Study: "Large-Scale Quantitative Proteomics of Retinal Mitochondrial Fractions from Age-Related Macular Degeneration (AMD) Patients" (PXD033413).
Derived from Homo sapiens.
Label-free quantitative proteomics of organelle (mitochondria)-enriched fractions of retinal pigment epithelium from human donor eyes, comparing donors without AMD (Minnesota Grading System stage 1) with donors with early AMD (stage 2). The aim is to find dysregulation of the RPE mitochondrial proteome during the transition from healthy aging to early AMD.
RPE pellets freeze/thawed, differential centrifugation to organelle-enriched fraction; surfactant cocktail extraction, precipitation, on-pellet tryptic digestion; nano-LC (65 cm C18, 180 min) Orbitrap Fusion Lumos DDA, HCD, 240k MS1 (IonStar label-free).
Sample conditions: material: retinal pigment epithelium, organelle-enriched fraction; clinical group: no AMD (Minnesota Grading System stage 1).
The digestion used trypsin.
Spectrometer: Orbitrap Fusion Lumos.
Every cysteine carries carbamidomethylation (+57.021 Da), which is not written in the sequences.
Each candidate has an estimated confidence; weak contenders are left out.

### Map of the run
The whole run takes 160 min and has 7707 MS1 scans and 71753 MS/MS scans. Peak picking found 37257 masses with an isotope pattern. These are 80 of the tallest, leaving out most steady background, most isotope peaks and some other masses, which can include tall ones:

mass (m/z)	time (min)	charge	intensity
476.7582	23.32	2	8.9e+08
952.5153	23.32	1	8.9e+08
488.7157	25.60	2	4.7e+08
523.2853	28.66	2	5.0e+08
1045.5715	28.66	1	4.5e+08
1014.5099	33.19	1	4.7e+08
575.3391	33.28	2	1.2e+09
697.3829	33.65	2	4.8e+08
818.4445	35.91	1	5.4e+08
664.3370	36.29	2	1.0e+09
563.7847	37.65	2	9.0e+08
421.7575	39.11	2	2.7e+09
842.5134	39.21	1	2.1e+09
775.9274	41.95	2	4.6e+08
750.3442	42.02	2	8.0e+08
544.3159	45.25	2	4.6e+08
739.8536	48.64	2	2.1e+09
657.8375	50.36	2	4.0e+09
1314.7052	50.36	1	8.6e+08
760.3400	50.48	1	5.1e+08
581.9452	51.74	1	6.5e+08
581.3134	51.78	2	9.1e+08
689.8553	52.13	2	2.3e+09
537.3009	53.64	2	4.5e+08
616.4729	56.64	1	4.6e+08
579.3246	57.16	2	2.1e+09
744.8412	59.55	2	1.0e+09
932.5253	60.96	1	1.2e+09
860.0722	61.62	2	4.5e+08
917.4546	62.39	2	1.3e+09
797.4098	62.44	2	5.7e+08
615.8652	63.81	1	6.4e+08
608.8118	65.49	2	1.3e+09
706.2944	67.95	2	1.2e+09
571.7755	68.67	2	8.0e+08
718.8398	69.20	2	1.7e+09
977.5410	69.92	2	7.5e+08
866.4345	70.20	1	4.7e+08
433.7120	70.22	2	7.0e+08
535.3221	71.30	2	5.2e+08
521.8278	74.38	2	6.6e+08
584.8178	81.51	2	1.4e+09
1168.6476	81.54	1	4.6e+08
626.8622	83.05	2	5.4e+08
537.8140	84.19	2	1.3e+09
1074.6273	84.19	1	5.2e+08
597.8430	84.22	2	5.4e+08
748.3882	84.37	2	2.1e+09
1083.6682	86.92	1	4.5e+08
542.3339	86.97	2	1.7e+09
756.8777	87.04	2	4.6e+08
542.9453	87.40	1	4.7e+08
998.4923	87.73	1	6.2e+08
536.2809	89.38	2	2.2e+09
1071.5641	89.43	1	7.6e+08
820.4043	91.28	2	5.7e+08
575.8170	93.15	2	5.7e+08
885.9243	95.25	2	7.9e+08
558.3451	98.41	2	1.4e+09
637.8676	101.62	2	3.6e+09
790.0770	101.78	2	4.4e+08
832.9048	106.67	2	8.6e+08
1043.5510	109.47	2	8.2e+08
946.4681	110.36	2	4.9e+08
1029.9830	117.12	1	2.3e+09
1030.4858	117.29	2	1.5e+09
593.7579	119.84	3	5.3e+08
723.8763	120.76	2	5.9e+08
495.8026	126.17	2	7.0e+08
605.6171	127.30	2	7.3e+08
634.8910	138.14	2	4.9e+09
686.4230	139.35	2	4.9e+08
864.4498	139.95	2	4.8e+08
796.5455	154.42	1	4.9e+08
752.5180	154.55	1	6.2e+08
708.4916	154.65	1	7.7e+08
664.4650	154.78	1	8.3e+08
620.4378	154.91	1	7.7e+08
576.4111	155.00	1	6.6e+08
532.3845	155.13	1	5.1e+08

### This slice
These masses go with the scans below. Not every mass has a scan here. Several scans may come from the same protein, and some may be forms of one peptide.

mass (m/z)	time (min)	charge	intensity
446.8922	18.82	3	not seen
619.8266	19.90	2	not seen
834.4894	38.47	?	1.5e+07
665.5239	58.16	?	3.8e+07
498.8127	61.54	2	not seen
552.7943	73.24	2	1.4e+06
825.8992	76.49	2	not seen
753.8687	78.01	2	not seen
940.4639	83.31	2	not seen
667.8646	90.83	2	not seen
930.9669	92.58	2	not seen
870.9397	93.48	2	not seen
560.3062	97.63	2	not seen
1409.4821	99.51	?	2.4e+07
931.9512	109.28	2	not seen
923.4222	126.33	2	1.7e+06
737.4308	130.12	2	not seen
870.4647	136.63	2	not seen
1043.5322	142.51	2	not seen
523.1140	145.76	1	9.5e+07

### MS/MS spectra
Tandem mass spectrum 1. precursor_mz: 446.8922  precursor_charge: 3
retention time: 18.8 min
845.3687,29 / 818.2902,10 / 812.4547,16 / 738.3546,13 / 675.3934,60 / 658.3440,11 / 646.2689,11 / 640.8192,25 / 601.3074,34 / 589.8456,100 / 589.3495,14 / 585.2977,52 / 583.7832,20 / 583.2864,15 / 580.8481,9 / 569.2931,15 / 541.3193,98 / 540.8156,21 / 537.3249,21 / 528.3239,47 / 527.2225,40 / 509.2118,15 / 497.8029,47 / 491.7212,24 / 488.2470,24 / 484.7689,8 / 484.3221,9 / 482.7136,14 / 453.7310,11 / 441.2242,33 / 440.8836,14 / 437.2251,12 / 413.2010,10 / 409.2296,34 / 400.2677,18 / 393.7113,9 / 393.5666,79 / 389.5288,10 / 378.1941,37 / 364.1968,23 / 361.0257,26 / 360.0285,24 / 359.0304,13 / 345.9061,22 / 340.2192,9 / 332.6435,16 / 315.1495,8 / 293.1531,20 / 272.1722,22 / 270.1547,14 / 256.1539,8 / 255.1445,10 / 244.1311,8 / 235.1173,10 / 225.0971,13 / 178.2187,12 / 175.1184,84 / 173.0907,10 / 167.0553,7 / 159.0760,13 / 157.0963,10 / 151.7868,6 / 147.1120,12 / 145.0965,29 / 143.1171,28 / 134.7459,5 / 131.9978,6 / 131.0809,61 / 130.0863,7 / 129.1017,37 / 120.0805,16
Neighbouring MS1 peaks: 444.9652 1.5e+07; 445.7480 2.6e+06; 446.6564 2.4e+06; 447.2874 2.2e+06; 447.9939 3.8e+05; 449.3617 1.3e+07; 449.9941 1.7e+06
Annotated peaks: 175.1184 y_1 +R | 272.1722 y_2 +P | 400.2677 y_3 +K | 528.3239 y_4 +Q | 675.3934 y_5 +F | 812.4547 y_6 +H | 601.3074 y_10^2 | 225.0971 b_2 +HS | 527.2225 b_5 +SSQ | 332.6435 b_6^2 +H | 255.1445 y_2-17 | 256.1539 y_4-17^2 | 509.2118 b_5-18 | 646.2689 b_6-18 | 440.8836 precursor-18^3 | 441.2242 precursor-17^3 | 120.0805 F immonium
Putative peptide: HSSSQHFQKPR
Match confidence: very strong
Other possibilities: none

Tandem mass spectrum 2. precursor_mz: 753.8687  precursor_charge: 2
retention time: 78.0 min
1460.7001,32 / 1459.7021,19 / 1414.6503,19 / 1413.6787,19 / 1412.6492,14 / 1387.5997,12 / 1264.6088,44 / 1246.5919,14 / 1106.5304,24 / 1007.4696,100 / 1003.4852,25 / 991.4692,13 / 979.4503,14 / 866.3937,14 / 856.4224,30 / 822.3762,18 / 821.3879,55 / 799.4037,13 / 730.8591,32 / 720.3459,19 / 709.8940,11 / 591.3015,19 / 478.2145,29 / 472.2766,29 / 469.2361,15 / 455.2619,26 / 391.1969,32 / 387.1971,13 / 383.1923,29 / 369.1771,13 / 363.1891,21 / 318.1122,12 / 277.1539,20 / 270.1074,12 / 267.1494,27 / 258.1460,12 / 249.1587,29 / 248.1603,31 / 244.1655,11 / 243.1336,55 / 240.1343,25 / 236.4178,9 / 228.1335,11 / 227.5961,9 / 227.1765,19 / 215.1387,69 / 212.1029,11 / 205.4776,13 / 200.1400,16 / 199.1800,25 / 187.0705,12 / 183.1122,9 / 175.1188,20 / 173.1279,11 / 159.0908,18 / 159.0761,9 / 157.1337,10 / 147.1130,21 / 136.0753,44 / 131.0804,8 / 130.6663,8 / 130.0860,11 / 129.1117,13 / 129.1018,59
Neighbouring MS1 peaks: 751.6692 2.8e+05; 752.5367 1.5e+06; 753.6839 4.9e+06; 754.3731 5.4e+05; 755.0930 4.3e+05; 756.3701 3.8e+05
Annotated peaks: 147.1130 y_1 +K | 248.1603 y_2 +T | 363.1891 y_3 +D | 478.2145 y_4 +D | 591.3015 y_5 +I | 720.3459 y_6 +E | 821.3879 y_7 +T | 1007.4696 y_8 +W | 1106.5304 y_9 +V | 1264.6088 y_11 +GT | 243.1336 b_2 +LE | 129.1018 y_1-18 | 130.0860 y_1-17 | 1246.5919 y_11-18 | 383.1923 b_4-18 | 215.1387 a_2 | 240.1343 GTV-18 internal | 258.1460 GTV internal | 159.0908 W immonium
Putative peptide: LEGTVWTEIDDTK
Match confidence: very strong
Other possibilities: none

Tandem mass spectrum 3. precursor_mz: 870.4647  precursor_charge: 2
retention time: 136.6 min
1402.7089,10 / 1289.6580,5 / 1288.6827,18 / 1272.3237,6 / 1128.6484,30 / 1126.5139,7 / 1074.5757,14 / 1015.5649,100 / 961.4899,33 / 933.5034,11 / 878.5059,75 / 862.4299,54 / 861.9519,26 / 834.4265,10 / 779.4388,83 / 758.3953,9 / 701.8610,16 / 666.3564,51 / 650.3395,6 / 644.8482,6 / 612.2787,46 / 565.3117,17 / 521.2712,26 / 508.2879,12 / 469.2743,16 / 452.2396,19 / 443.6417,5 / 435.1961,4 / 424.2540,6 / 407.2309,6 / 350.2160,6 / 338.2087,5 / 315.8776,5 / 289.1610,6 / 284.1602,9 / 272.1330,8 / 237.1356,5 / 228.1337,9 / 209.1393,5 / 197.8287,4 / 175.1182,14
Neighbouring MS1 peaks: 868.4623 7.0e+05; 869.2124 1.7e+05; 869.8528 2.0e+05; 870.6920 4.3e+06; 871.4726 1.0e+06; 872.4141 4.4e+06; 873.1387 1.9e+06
Annotated peaks: 175.1182 y_1 +R | 289.1610 y_2 +N | 565.3117 y_4 +LY | 666.3564 y_5 +T | 779.4388 y_6 +I | 878.5059 y_7 +V | 1015.5649 y_8 +H | 508.2879 y_8^2 | 1128.6484 y_9 +L | 1402.7089 y_11 +NC | 701.8610 y_11^2 | 758.3953 y_12^2 +L | 338.2087 b_3 +(-17.03)-QLL | 612.2787 b_5 +NC | 862.4299 b_7 +LH | 961.4899 b_8 +V | 1074.5757 b_9 +I | 1288.6827 b_11 +TL | 644.8482 b_11^2 | 272.1330 y_2-17 | 435.1961 y_3-17 | 834.4265 a_7 | 861.9519 precursor-17^2 | 209.1393 HV-28 internal | 228.1337 LN internal | 237.1356 HV internal | 350.2160 LHV internal
Putative peptide: (-17.03)-QLLNCLHVITLYNR
Match confidence: very strong
Other possibilities: none

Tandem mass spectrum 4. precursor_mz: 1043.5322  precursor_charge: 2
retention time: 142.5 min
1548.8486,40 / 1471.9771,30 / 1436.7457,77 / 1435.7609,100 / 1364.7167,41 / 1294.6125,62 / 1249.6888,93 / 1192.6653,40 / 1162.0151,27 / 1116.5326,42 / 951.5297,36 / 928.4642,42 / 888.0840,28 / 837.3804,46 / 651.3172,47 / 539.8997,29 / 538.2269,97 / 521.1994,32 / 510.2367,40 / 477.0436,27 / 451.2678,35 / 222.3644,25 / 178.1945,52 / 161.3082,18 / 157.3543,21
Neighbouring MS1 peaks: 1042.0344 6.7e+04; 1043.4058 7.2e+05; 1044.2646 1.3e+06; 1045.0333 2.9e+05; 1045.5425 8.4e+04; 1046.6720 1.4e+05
Annotated peaks: 451.2678 y_3 +YIR | 1192.6653 y_10 | 1249.6888 y_11 +G | 1364.7167 y_12 +D | 1435.7609 y_13 +A | 1548.8486 y_14 +L | 538.2269 b_5 | 651.3172 b_6 +L | 837.3804 b_8 +AD | 521.1994 b_5-17
Putative peptide: (-17.03)-QSTTHLADGPFAVLVDYIR
Match confidence: strong
Other possibilities: none

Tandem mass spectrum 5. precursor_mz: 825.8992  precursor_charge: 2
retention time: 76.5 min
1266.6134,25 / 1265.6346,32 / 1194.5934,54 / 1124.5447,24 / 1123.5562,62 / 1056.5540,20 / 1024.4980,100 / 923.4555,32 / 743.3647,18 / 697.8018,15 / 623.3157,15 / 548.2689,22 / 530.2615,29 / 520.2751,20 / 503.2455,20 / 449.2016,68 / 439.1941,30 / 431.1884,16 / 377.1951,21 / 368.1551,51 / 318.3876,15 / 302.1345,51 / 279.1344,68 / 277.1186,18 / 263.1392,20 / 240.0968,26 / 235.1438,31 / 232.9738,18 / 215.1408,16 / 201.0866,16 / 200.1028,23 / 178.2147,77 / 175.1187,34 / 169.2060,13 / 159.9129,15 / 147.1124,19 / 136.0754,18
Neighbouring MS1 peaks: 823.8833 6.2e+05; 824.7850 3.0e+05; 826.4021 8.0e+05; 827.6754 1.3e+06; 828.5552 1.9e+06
Annotated peaks: 175.1187 y_1 +R | 377.1951 y_3 +AM | 1024.4980 y_9 | 1123.5562 y_10 +V | 1194.5934 y_11 +A | 1265.6346 y_12 +A | 240.0968 b_2-18 | 368.1551 b_3-18 | 439.1941 b_4-18
Putative peptide: EQQAAVTSSIMQAMR
Match confidence: very strong
Other possibilities: none

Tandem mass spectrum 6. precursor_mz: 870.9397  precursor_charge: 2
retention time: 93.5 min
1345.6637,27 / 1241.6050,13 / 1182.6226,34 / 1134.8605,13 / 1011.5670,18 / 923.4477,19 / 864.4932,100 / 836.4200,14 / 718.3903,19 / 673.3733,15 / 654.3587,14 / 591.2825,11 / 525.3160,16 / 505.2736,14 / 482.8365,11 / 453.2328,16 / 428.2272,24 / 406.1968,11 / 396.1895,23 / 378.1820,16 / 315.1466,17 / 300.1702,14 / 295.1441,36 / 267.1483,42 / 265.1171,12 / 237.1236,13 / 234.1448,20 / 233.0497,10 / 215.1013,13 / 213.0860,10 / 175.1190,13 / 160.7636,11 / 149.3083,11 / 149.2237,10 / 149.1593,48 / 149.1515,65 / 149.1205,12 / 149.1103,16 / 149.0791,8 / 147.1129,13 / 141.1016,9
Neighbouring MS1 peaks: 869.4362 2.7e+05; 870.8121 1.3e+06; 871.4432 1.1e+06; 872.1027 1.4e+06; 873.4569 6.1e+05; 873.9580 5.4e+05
Annotated peaks: 147.1129 y_1 +K | 525.3160 y_4 +QHL | 654.3587 y_5 +E | 864.4932 y_7 +PL | 1011.5670 y_8 +F | 1182.6226 y_10 +GN | 1345.6637 y_11 +Y | 295.1441 b_2 +FF | 396.1895 b_3 +T | 378.1820 b_3-18 | 267.1483 a_2 | 237.1236 TY-28 internal | 265.1171 TY internal | 718.3903 PLEQHL internal
Putative peptide: FFTYGNFPLEQHLK
Match confidence: very strong
Other possibilities: none

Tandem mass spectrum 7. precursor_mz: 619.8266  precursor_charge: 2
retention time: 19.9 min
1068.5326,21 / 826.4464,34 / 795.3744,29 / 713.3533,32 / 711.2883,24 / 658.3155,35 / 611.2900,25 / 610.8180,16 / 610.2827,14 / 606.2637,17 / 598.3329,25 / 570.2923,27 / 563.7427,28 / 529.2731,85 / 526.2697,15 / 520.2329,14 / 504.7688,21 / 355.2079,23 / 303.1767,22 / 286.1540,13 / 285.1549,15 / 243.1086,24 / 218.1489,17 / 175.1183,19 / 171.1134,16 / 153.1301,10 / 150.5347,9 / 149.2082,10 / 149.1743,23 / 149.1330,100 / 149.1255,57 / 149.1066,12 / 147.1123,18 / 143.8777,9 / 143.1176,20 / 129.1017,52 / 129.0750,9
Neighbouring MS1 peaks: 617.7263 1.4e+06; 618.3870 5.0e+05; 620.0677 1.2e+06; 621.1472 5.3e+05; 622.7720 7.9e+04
Annotated peaks: 147.1123 y_1 +K | 218.1489 y_2 +A | 355.2079 y_3 +H | 598.3329 y_5 +KD | 713.3533 y_6 +D | 826.4464 y_7 +L | 1068.5326 y_9 +NQ | 570.2923 y_10^2 +A | 171.1134 b_2 +VA | 285.1549 b_3 +N | 129.1017 y_1-18 | 526.2697 y_9-17^2 | 143.1176 a_2 | 610.8180 precursor-18^2
Putative peptide: VANQLDKDHAK
Match confidence: very strong
Other possibilities: none

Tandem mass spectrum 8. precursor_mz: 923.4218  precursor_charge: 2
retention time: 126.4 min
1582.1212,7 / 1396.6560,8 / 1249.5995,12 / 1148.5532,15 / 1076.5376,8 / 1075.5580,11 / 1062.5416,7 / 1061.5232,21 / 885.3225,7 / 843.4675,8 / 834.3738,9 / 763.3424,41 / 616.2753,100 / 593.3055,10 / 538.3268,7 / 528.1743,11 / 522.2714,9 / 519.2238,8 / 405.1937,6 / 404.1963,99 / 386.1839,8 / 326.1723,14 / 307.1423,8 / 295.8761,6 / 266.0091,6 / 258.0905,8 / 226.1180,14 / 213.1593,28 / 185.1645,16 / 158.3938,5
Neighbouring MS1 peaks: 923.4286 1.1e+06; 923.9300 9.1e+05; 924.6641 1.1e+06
Annotated peaks: 404.1963 y_3 +CPK | 519.2238 y_4 +D | 616.2753 y_5 +P | 386.1839 y_3-18
Putative peptide: THTGERPYKCPDCPK
Match confidence: weak
Other possibilities: none

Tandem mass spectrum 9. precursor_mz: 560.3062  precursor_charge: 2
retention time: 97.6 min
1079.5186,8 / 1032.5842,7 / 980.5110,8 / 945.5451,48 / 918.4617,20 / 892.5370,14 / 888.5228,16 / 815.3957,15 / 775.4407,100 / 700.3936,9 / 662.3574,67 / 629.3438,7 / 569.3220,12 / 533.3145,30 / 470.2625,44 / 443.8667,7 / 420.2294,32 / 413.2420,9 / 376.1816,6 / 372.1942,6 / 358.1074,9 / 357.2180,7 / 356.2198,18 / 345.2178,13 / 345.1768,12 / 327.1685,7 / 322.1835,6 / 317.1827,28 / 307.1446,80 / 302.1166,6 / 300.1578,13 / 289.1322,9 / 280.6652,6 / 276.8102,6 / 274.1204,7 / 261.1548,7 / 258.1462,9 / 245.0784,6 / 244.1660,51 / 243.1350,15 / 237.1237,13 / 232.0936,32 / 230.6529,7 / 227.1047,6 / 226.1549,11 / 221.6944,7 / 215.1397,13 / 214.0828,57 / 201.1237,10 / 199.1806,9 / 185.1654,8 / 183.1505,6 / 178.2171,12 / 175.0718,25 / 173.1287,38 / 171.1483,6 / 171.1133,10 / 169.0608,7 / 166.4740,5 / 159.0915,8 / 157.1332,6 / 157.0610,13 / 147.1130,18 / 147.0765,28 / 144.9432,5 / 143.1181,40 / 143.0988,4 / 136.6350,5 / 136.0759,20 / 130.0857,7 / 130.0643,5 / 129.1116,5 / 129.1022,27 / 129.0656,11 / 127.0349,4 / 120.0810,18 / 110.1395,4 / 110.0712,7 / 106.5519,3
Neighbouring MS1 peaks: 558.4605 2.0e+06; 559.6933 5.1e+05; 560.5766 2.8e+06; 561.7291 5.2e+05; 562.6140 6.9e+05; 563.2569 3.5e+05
Annotated peaks: 147.1130 y_1 +K | 307.1446 y_2 +C | 420.2294 y_3 +I | 533.3145 y_4 +L | 662.3574 y_5 +E | 775.4407 y_6 +L | 888.5228 y_7 +L | 945.5451 y_8 +G | 1032.5842 y_9 +S | 175.0718 b_2 +SS | 232.0936 b_3 +G | 345.1768 b_4 +L | 700.3936 b_7 +LEL | 129.1022 y_1-18 | 130.0857 y_1-17 | 289.1322 y_2-18 | 157.0610 b_2-18 | 214.0828 b_3-18 | 327.1685 b_4-18 | 147.0765 a_2 | 317.1827 a_4 | 143.1181 GL-28 internal | 171.1133 GL internal | 215.1397 LE-28 internal | 243.1350 LE internal | 258.1462 SGL internal | 274.1204 IC internal | 356.2198 LLE internal | 413.2420 GLLE internal
Putative peptide: SSGLLELICK
Match confidence: very strong
Other possibilities: none

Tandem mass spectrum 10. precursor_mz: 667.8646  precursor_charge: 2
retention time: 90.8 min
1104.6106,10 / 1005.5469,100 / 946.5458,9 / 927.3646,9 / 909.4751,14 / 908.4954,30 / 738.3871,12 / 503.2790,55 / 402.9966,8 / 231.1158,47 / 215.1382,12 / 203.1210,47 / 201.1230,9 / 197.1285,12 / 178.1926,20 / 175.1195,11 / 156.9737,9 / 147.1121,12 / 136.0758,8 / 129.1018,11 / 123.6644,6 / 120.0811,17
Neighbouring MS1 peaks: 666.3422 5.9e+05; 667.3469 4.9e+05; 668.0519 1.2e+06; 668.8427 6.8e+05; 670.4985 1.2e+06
Annotated peaks: 175.1195 y_1 +R | 738.3871 y_7 | 908.4954 y_9 +GL | 1005.5469 y_10 +P | 503.2790 y_10^2 | 1104.6106 y_11 +V | 231.1158 b_2 +MV | 203.1210 a_2 | 197.1285 VP internal
Putative peptide: MVVPGLD(-18.01)GAQIPR
Match confidence: very weak
Other possibilities: none

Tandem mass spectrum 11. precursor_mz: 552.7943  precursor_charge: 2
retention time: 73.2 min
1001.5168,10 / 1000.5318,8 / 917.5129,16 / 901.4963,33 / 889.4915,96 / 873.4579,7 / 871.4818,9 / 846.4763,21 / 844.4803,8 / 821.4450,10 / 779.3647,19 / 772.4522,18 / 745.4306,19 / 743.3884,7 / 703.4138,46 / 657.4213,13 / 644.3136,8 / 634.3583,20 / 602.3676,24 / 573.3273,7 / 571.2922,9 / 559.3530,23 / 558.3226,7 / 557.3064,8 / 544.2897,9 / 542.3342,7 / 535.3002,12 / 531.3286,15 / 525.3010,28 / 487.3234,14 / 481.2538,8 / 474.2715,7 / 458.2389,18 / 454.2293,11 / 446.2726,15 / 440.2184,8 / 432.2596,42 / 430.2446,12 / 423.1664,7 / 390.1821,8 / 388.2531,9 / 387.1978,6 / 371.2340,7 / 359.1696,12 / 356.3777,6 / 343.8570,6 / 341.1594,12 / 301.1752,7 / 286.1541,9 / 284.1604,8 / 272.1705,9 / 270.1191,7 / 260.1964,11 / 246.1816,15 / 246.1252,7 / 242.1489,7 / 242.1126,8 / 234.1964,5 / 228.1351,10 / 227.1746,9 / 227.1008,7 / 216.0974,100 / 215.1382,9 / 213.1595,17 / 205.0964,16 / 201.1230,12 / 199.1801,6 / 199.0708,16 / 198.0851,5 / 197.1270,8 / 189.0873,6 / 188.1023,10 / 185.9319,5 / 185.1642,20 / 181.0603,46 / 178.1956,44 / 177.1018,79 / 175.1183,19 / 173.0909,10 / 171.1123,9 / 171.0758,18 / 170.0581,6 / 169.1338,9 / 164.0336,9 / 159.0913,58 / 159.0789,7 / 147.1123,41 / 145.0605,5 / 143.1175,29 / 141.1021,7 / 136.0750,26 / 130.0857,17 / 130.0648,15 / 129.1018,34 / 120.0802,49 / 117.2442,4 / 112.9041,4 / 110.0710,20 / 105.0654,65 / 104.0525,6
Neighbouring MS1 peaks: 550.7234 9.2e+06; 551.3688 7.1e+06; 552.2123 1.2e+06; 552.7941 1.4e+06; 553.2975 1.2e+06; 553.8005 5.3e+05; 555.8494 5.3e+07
Annotated peaks: 147.1123 y_1 +K | 246.1816 y_2 +V | 432.2596 y_3 +W | 531.3286 y_4 +V | 602.3676 y_5 +A | 703.4138 y_6 +T | 889.4915 y_7 +W | 216.0974 b_2 +SQ | 129.1018 y_1-18 | 130.0857 y_1-17 | 871.4818 y_7-18 | 1000.5318 y_8-17 | 198.0851 b_2-18 | 199.0708 b_2-17 | 188.1023 a_2 | 341.1594 WTA-18 internal | 359.1696 WTA internal | 458.2389 WTAV internal | 159.0913 W immonium
Putative peptide: SQWTAVWVK
Match confidence: very strong
Other possibilities: none
Probably co-isolated: GFEDGIVQLK (2+), giving 205.0964 b_2 | 260.1964 y_2 | 388.2531 y_3 | 487.3234 y_4 | 772.4522 y_7 | 901.4963 y_8

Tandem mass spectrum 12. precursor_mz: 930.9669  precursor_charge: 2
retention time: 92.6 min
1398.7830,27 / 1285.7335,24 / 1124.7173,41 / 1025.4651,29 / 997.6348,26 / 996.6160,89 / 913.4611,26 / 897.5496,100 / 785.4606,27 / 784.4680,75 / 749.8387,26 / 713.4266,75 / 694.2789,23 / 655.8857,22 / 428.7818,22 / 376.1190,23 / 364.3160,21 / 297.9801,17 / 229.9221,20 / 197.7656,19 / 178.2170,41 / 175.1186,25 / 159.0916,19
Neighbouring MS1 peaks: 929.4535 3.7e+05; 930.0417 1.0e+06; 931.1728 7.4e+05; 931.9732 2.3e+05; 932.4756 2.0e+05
Annotated peaks: 175.1186 y_1 +R | 713.4266 y_6 | 784.4680 y_7 +A | 897.5496 y_8 +I | 996.6160 y_9 +V | 1124.7173 y_10 +K | 1398.7830 y_12 +NC | 376.1190 b_3 +(+42.01)-MDS
Putative peptide: (+42.01)-MDSSNCKVIAPLLSQR
Match confidence: very strong
Other possibilities: none

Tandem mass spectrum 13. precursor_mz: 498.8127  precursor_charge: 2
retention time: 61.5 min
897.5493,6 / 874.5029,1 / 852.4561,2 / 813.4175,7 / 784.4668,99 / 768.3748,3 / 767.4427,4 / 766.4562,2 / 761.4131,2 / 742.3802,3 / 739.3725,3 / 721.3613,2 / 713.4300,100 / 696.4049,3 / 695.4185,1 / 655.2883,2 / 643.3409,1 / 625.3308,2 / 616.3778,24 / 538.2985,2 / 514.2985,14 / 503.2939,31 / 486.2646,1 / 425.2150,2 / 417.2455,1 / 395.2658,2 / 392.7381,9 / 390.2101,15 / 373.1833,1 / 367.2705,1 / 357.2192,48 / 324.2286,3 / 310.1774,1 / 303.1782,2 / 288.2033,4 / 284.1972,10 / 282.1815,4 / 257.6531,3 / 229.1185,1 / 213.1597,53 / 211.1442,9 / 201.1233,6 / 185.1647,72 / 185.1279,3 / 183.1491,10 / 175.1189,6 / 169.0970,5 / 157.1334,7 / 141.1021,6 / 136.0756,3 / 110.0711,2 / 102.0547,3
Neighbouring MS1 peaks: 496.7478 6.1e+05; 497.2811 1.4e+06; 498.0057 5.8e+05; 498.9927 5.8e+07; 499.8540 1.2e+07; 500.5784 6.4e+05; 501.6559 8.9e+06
Compared with scan 12, this peptide measures about 864.31 Da lighter. Recurring here: scan 12's y_1, y_6, y_7 and y_8.
Annotated peaks: 175.1189 y_1 +R | 303.1782 y_2 +Q | 390.2101 y_3 +S | 503.2939 y_4 +L | 616.3778 y_5 +L | 713.4300 y_6 +P | 357.2192 y_6^2 | 784.4668 y_7 +A | 392.7381 y_7^2 | 897.5493 y_8 +I | 213.1597 b_2 +VI | 284.1972 b_3 +A | 373.1833 y_3-17 | 486.2646 y_4-17 | 695.4185 y_6-18 | 696.4049 y_6-17 | 766.4562 y_7-18 | 767.4427 y_7-17 | 185.1647 a_2 | 141.1021 AP-28 internal | 157.1334 IA-28 internal | 169.0970 AP internal | 183.1491 PL-28 internal | 185.1279 IA internal | 201.1233 LS internal | 211.1442 PL internal | 282.1815 IAP internal | 324.2286 PLL internal | 395.2658 IAPL internal
Putative peptide: VIAPLLSQR
Match confidence: very strong
Other possibilities: none

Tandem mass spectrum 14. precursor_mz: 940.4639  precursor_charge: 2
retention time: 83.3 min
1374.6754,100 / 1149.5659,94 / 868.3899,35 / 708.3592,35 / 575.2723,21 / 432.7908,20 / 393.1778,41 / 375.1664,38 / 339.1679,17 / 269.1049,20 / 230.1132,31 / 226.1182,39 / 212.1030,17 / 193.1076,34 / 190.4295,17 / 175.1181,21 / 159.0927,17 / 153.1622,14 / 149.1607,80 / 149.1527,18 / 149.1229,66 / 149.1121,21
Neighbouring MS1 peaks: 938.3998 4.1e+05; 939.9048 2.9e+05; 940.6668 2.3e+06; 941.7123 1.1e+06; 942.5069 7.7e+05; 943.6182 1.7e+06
Annotated peaks: 708.3592 y_6 | 868.3899 y_7 +C | 1149.5659 y_10 +PAI | 1374.6754 y_12 +PQ | 230.1132 b_2 +QT | 393.1778 b_3 +Y | 212.1030 b_2-18 | 375.1664 b_3-18 | 226.1182 PQ internal
Putative peptide: QTYLPQPAICPDSVYK
Match confidence: strong
Other possibilities: none

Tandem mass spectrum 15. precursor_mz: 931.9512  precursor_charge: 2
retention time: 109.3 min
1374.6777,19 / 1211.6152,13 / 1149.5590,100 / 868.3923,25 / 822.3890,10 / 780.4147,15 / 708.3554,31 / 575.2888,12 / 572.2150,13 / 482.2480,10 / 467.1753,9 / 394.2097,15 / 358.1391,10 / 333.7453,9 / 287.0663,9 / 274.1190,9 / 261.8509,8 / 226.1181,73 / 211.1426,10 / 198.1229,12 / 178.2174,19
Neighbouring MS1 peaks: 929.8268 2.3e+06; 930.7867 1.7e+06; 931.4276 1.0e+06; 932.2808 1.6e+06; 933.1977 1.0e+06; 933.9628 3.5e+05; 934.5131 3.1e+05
Compared with scan 14, this peptide measures about 17.03 Da lighter. The peaks in common include scan 14's y_6, y_7, y_10 and y_12.
Annotated peaks: 708.3554 y_6 | 868.3923 y_7 +C | 1149.5590 y_10 +PAI | 575.2888 y_10^2 | 1374.6777 y_12 +PQ | 358.1391 b_3-18 | 198.1229 PQ-28 internal | 226.1181 PQ internal | 394.2097 PQPA internal
Putative peptide: (-17.03)-QTYLPQPAICPDSVYK
Match confidence: strong
Other possibilities: none

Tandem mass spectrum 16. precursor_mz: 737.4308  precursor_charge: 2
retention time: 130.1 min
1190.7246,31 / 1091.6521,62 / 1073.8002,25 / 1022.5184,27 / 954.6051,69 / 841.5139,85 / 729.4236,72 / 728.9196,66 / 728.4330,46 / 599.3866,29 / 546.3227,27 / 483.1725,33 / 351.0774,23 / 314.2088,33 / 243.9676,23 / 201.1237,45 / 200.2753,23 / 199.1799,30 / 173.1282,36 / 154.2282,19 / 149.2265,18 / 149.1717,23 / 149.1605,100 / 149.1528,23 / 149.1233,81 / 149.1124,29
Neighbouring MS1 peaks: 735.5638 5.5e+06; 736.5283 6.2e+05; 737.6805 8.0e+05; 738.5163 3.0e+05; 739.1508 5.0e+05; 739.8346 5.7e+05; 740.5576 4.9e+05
Annotated peaks: 599.3866 y_5 | 728.4330 y_6 +E | 841.5139 y_7 +L | 954.6051 y_8 +L | 1091.6521 y_9 +H | 546.3227 y_9^2 | 1190.7246 y_10 +V | 728.9196 precursor-17^2 | 729.4236 precursor-17^2 iso1
Putative peptide: WPVHLLETLLPR
Match confidence: very strong
Other possibilities: none

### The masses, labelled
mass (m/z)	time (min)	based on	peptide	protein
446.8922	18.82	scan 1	HSSSQHFQKPR	MYO5B
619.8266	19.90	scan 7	VANQLDKDHAK	MTSS1
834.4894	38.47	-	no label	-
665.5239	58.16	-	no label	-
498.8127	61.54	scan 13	VIAPLLSQR	KCNJ13
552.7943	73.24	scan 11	SQWTAVWVK	SERINC1
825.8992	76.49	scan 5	EQQAAVTSSIMQAMR	EDC4
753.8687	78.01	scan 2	LEGTVWTEIDDTK	DAAM1
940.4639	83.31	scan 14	QTYLPQPAICPDSVYK	DDR2
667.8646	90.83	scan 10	MVVPGLD(-18.01)GAQIPR (only a guess)	FASN, if the peptide is right
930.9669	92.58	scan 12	(+42.01)-MDSSNCKVIAPLLSQR	KCNJ13
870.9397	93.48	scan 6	FFTYGNFPLEQHLK	PITRM1
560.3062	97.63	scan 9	SSGLLELICK	CALHM5
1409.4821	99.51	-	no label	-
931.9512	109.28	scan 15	(-17.03)-QTYLPQPAICPDSVYK	DDR2
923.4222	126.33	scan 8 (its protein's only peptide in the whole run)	THTGERPYKCPDCPK (only a guess)	ZNF628, if the peptide is right (rests on one peptide)
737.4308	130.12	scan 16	WPVHLLETLLPR	PYGM
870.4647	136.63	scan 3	(-17.03)-QLLNCLHVITLYNR	PYGM
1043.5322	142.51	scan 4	(-17.03)-QSTTHLADGPFAVLVDYIR	HUWE1
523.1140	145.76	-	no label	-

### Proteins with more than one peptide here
- Scans 3 and 16: 2 peptides of Glycogen phosphorylase, muscle form (PYGM, P11217). These scans cover residues 388-399 and 577-590 of its 842 residues.
- Scans 12 and 13: 2 peptides of Inward rectifier potassium channel 13 (KCNJ13, O60928). These scans cover residues 1-16 of its 360 residues.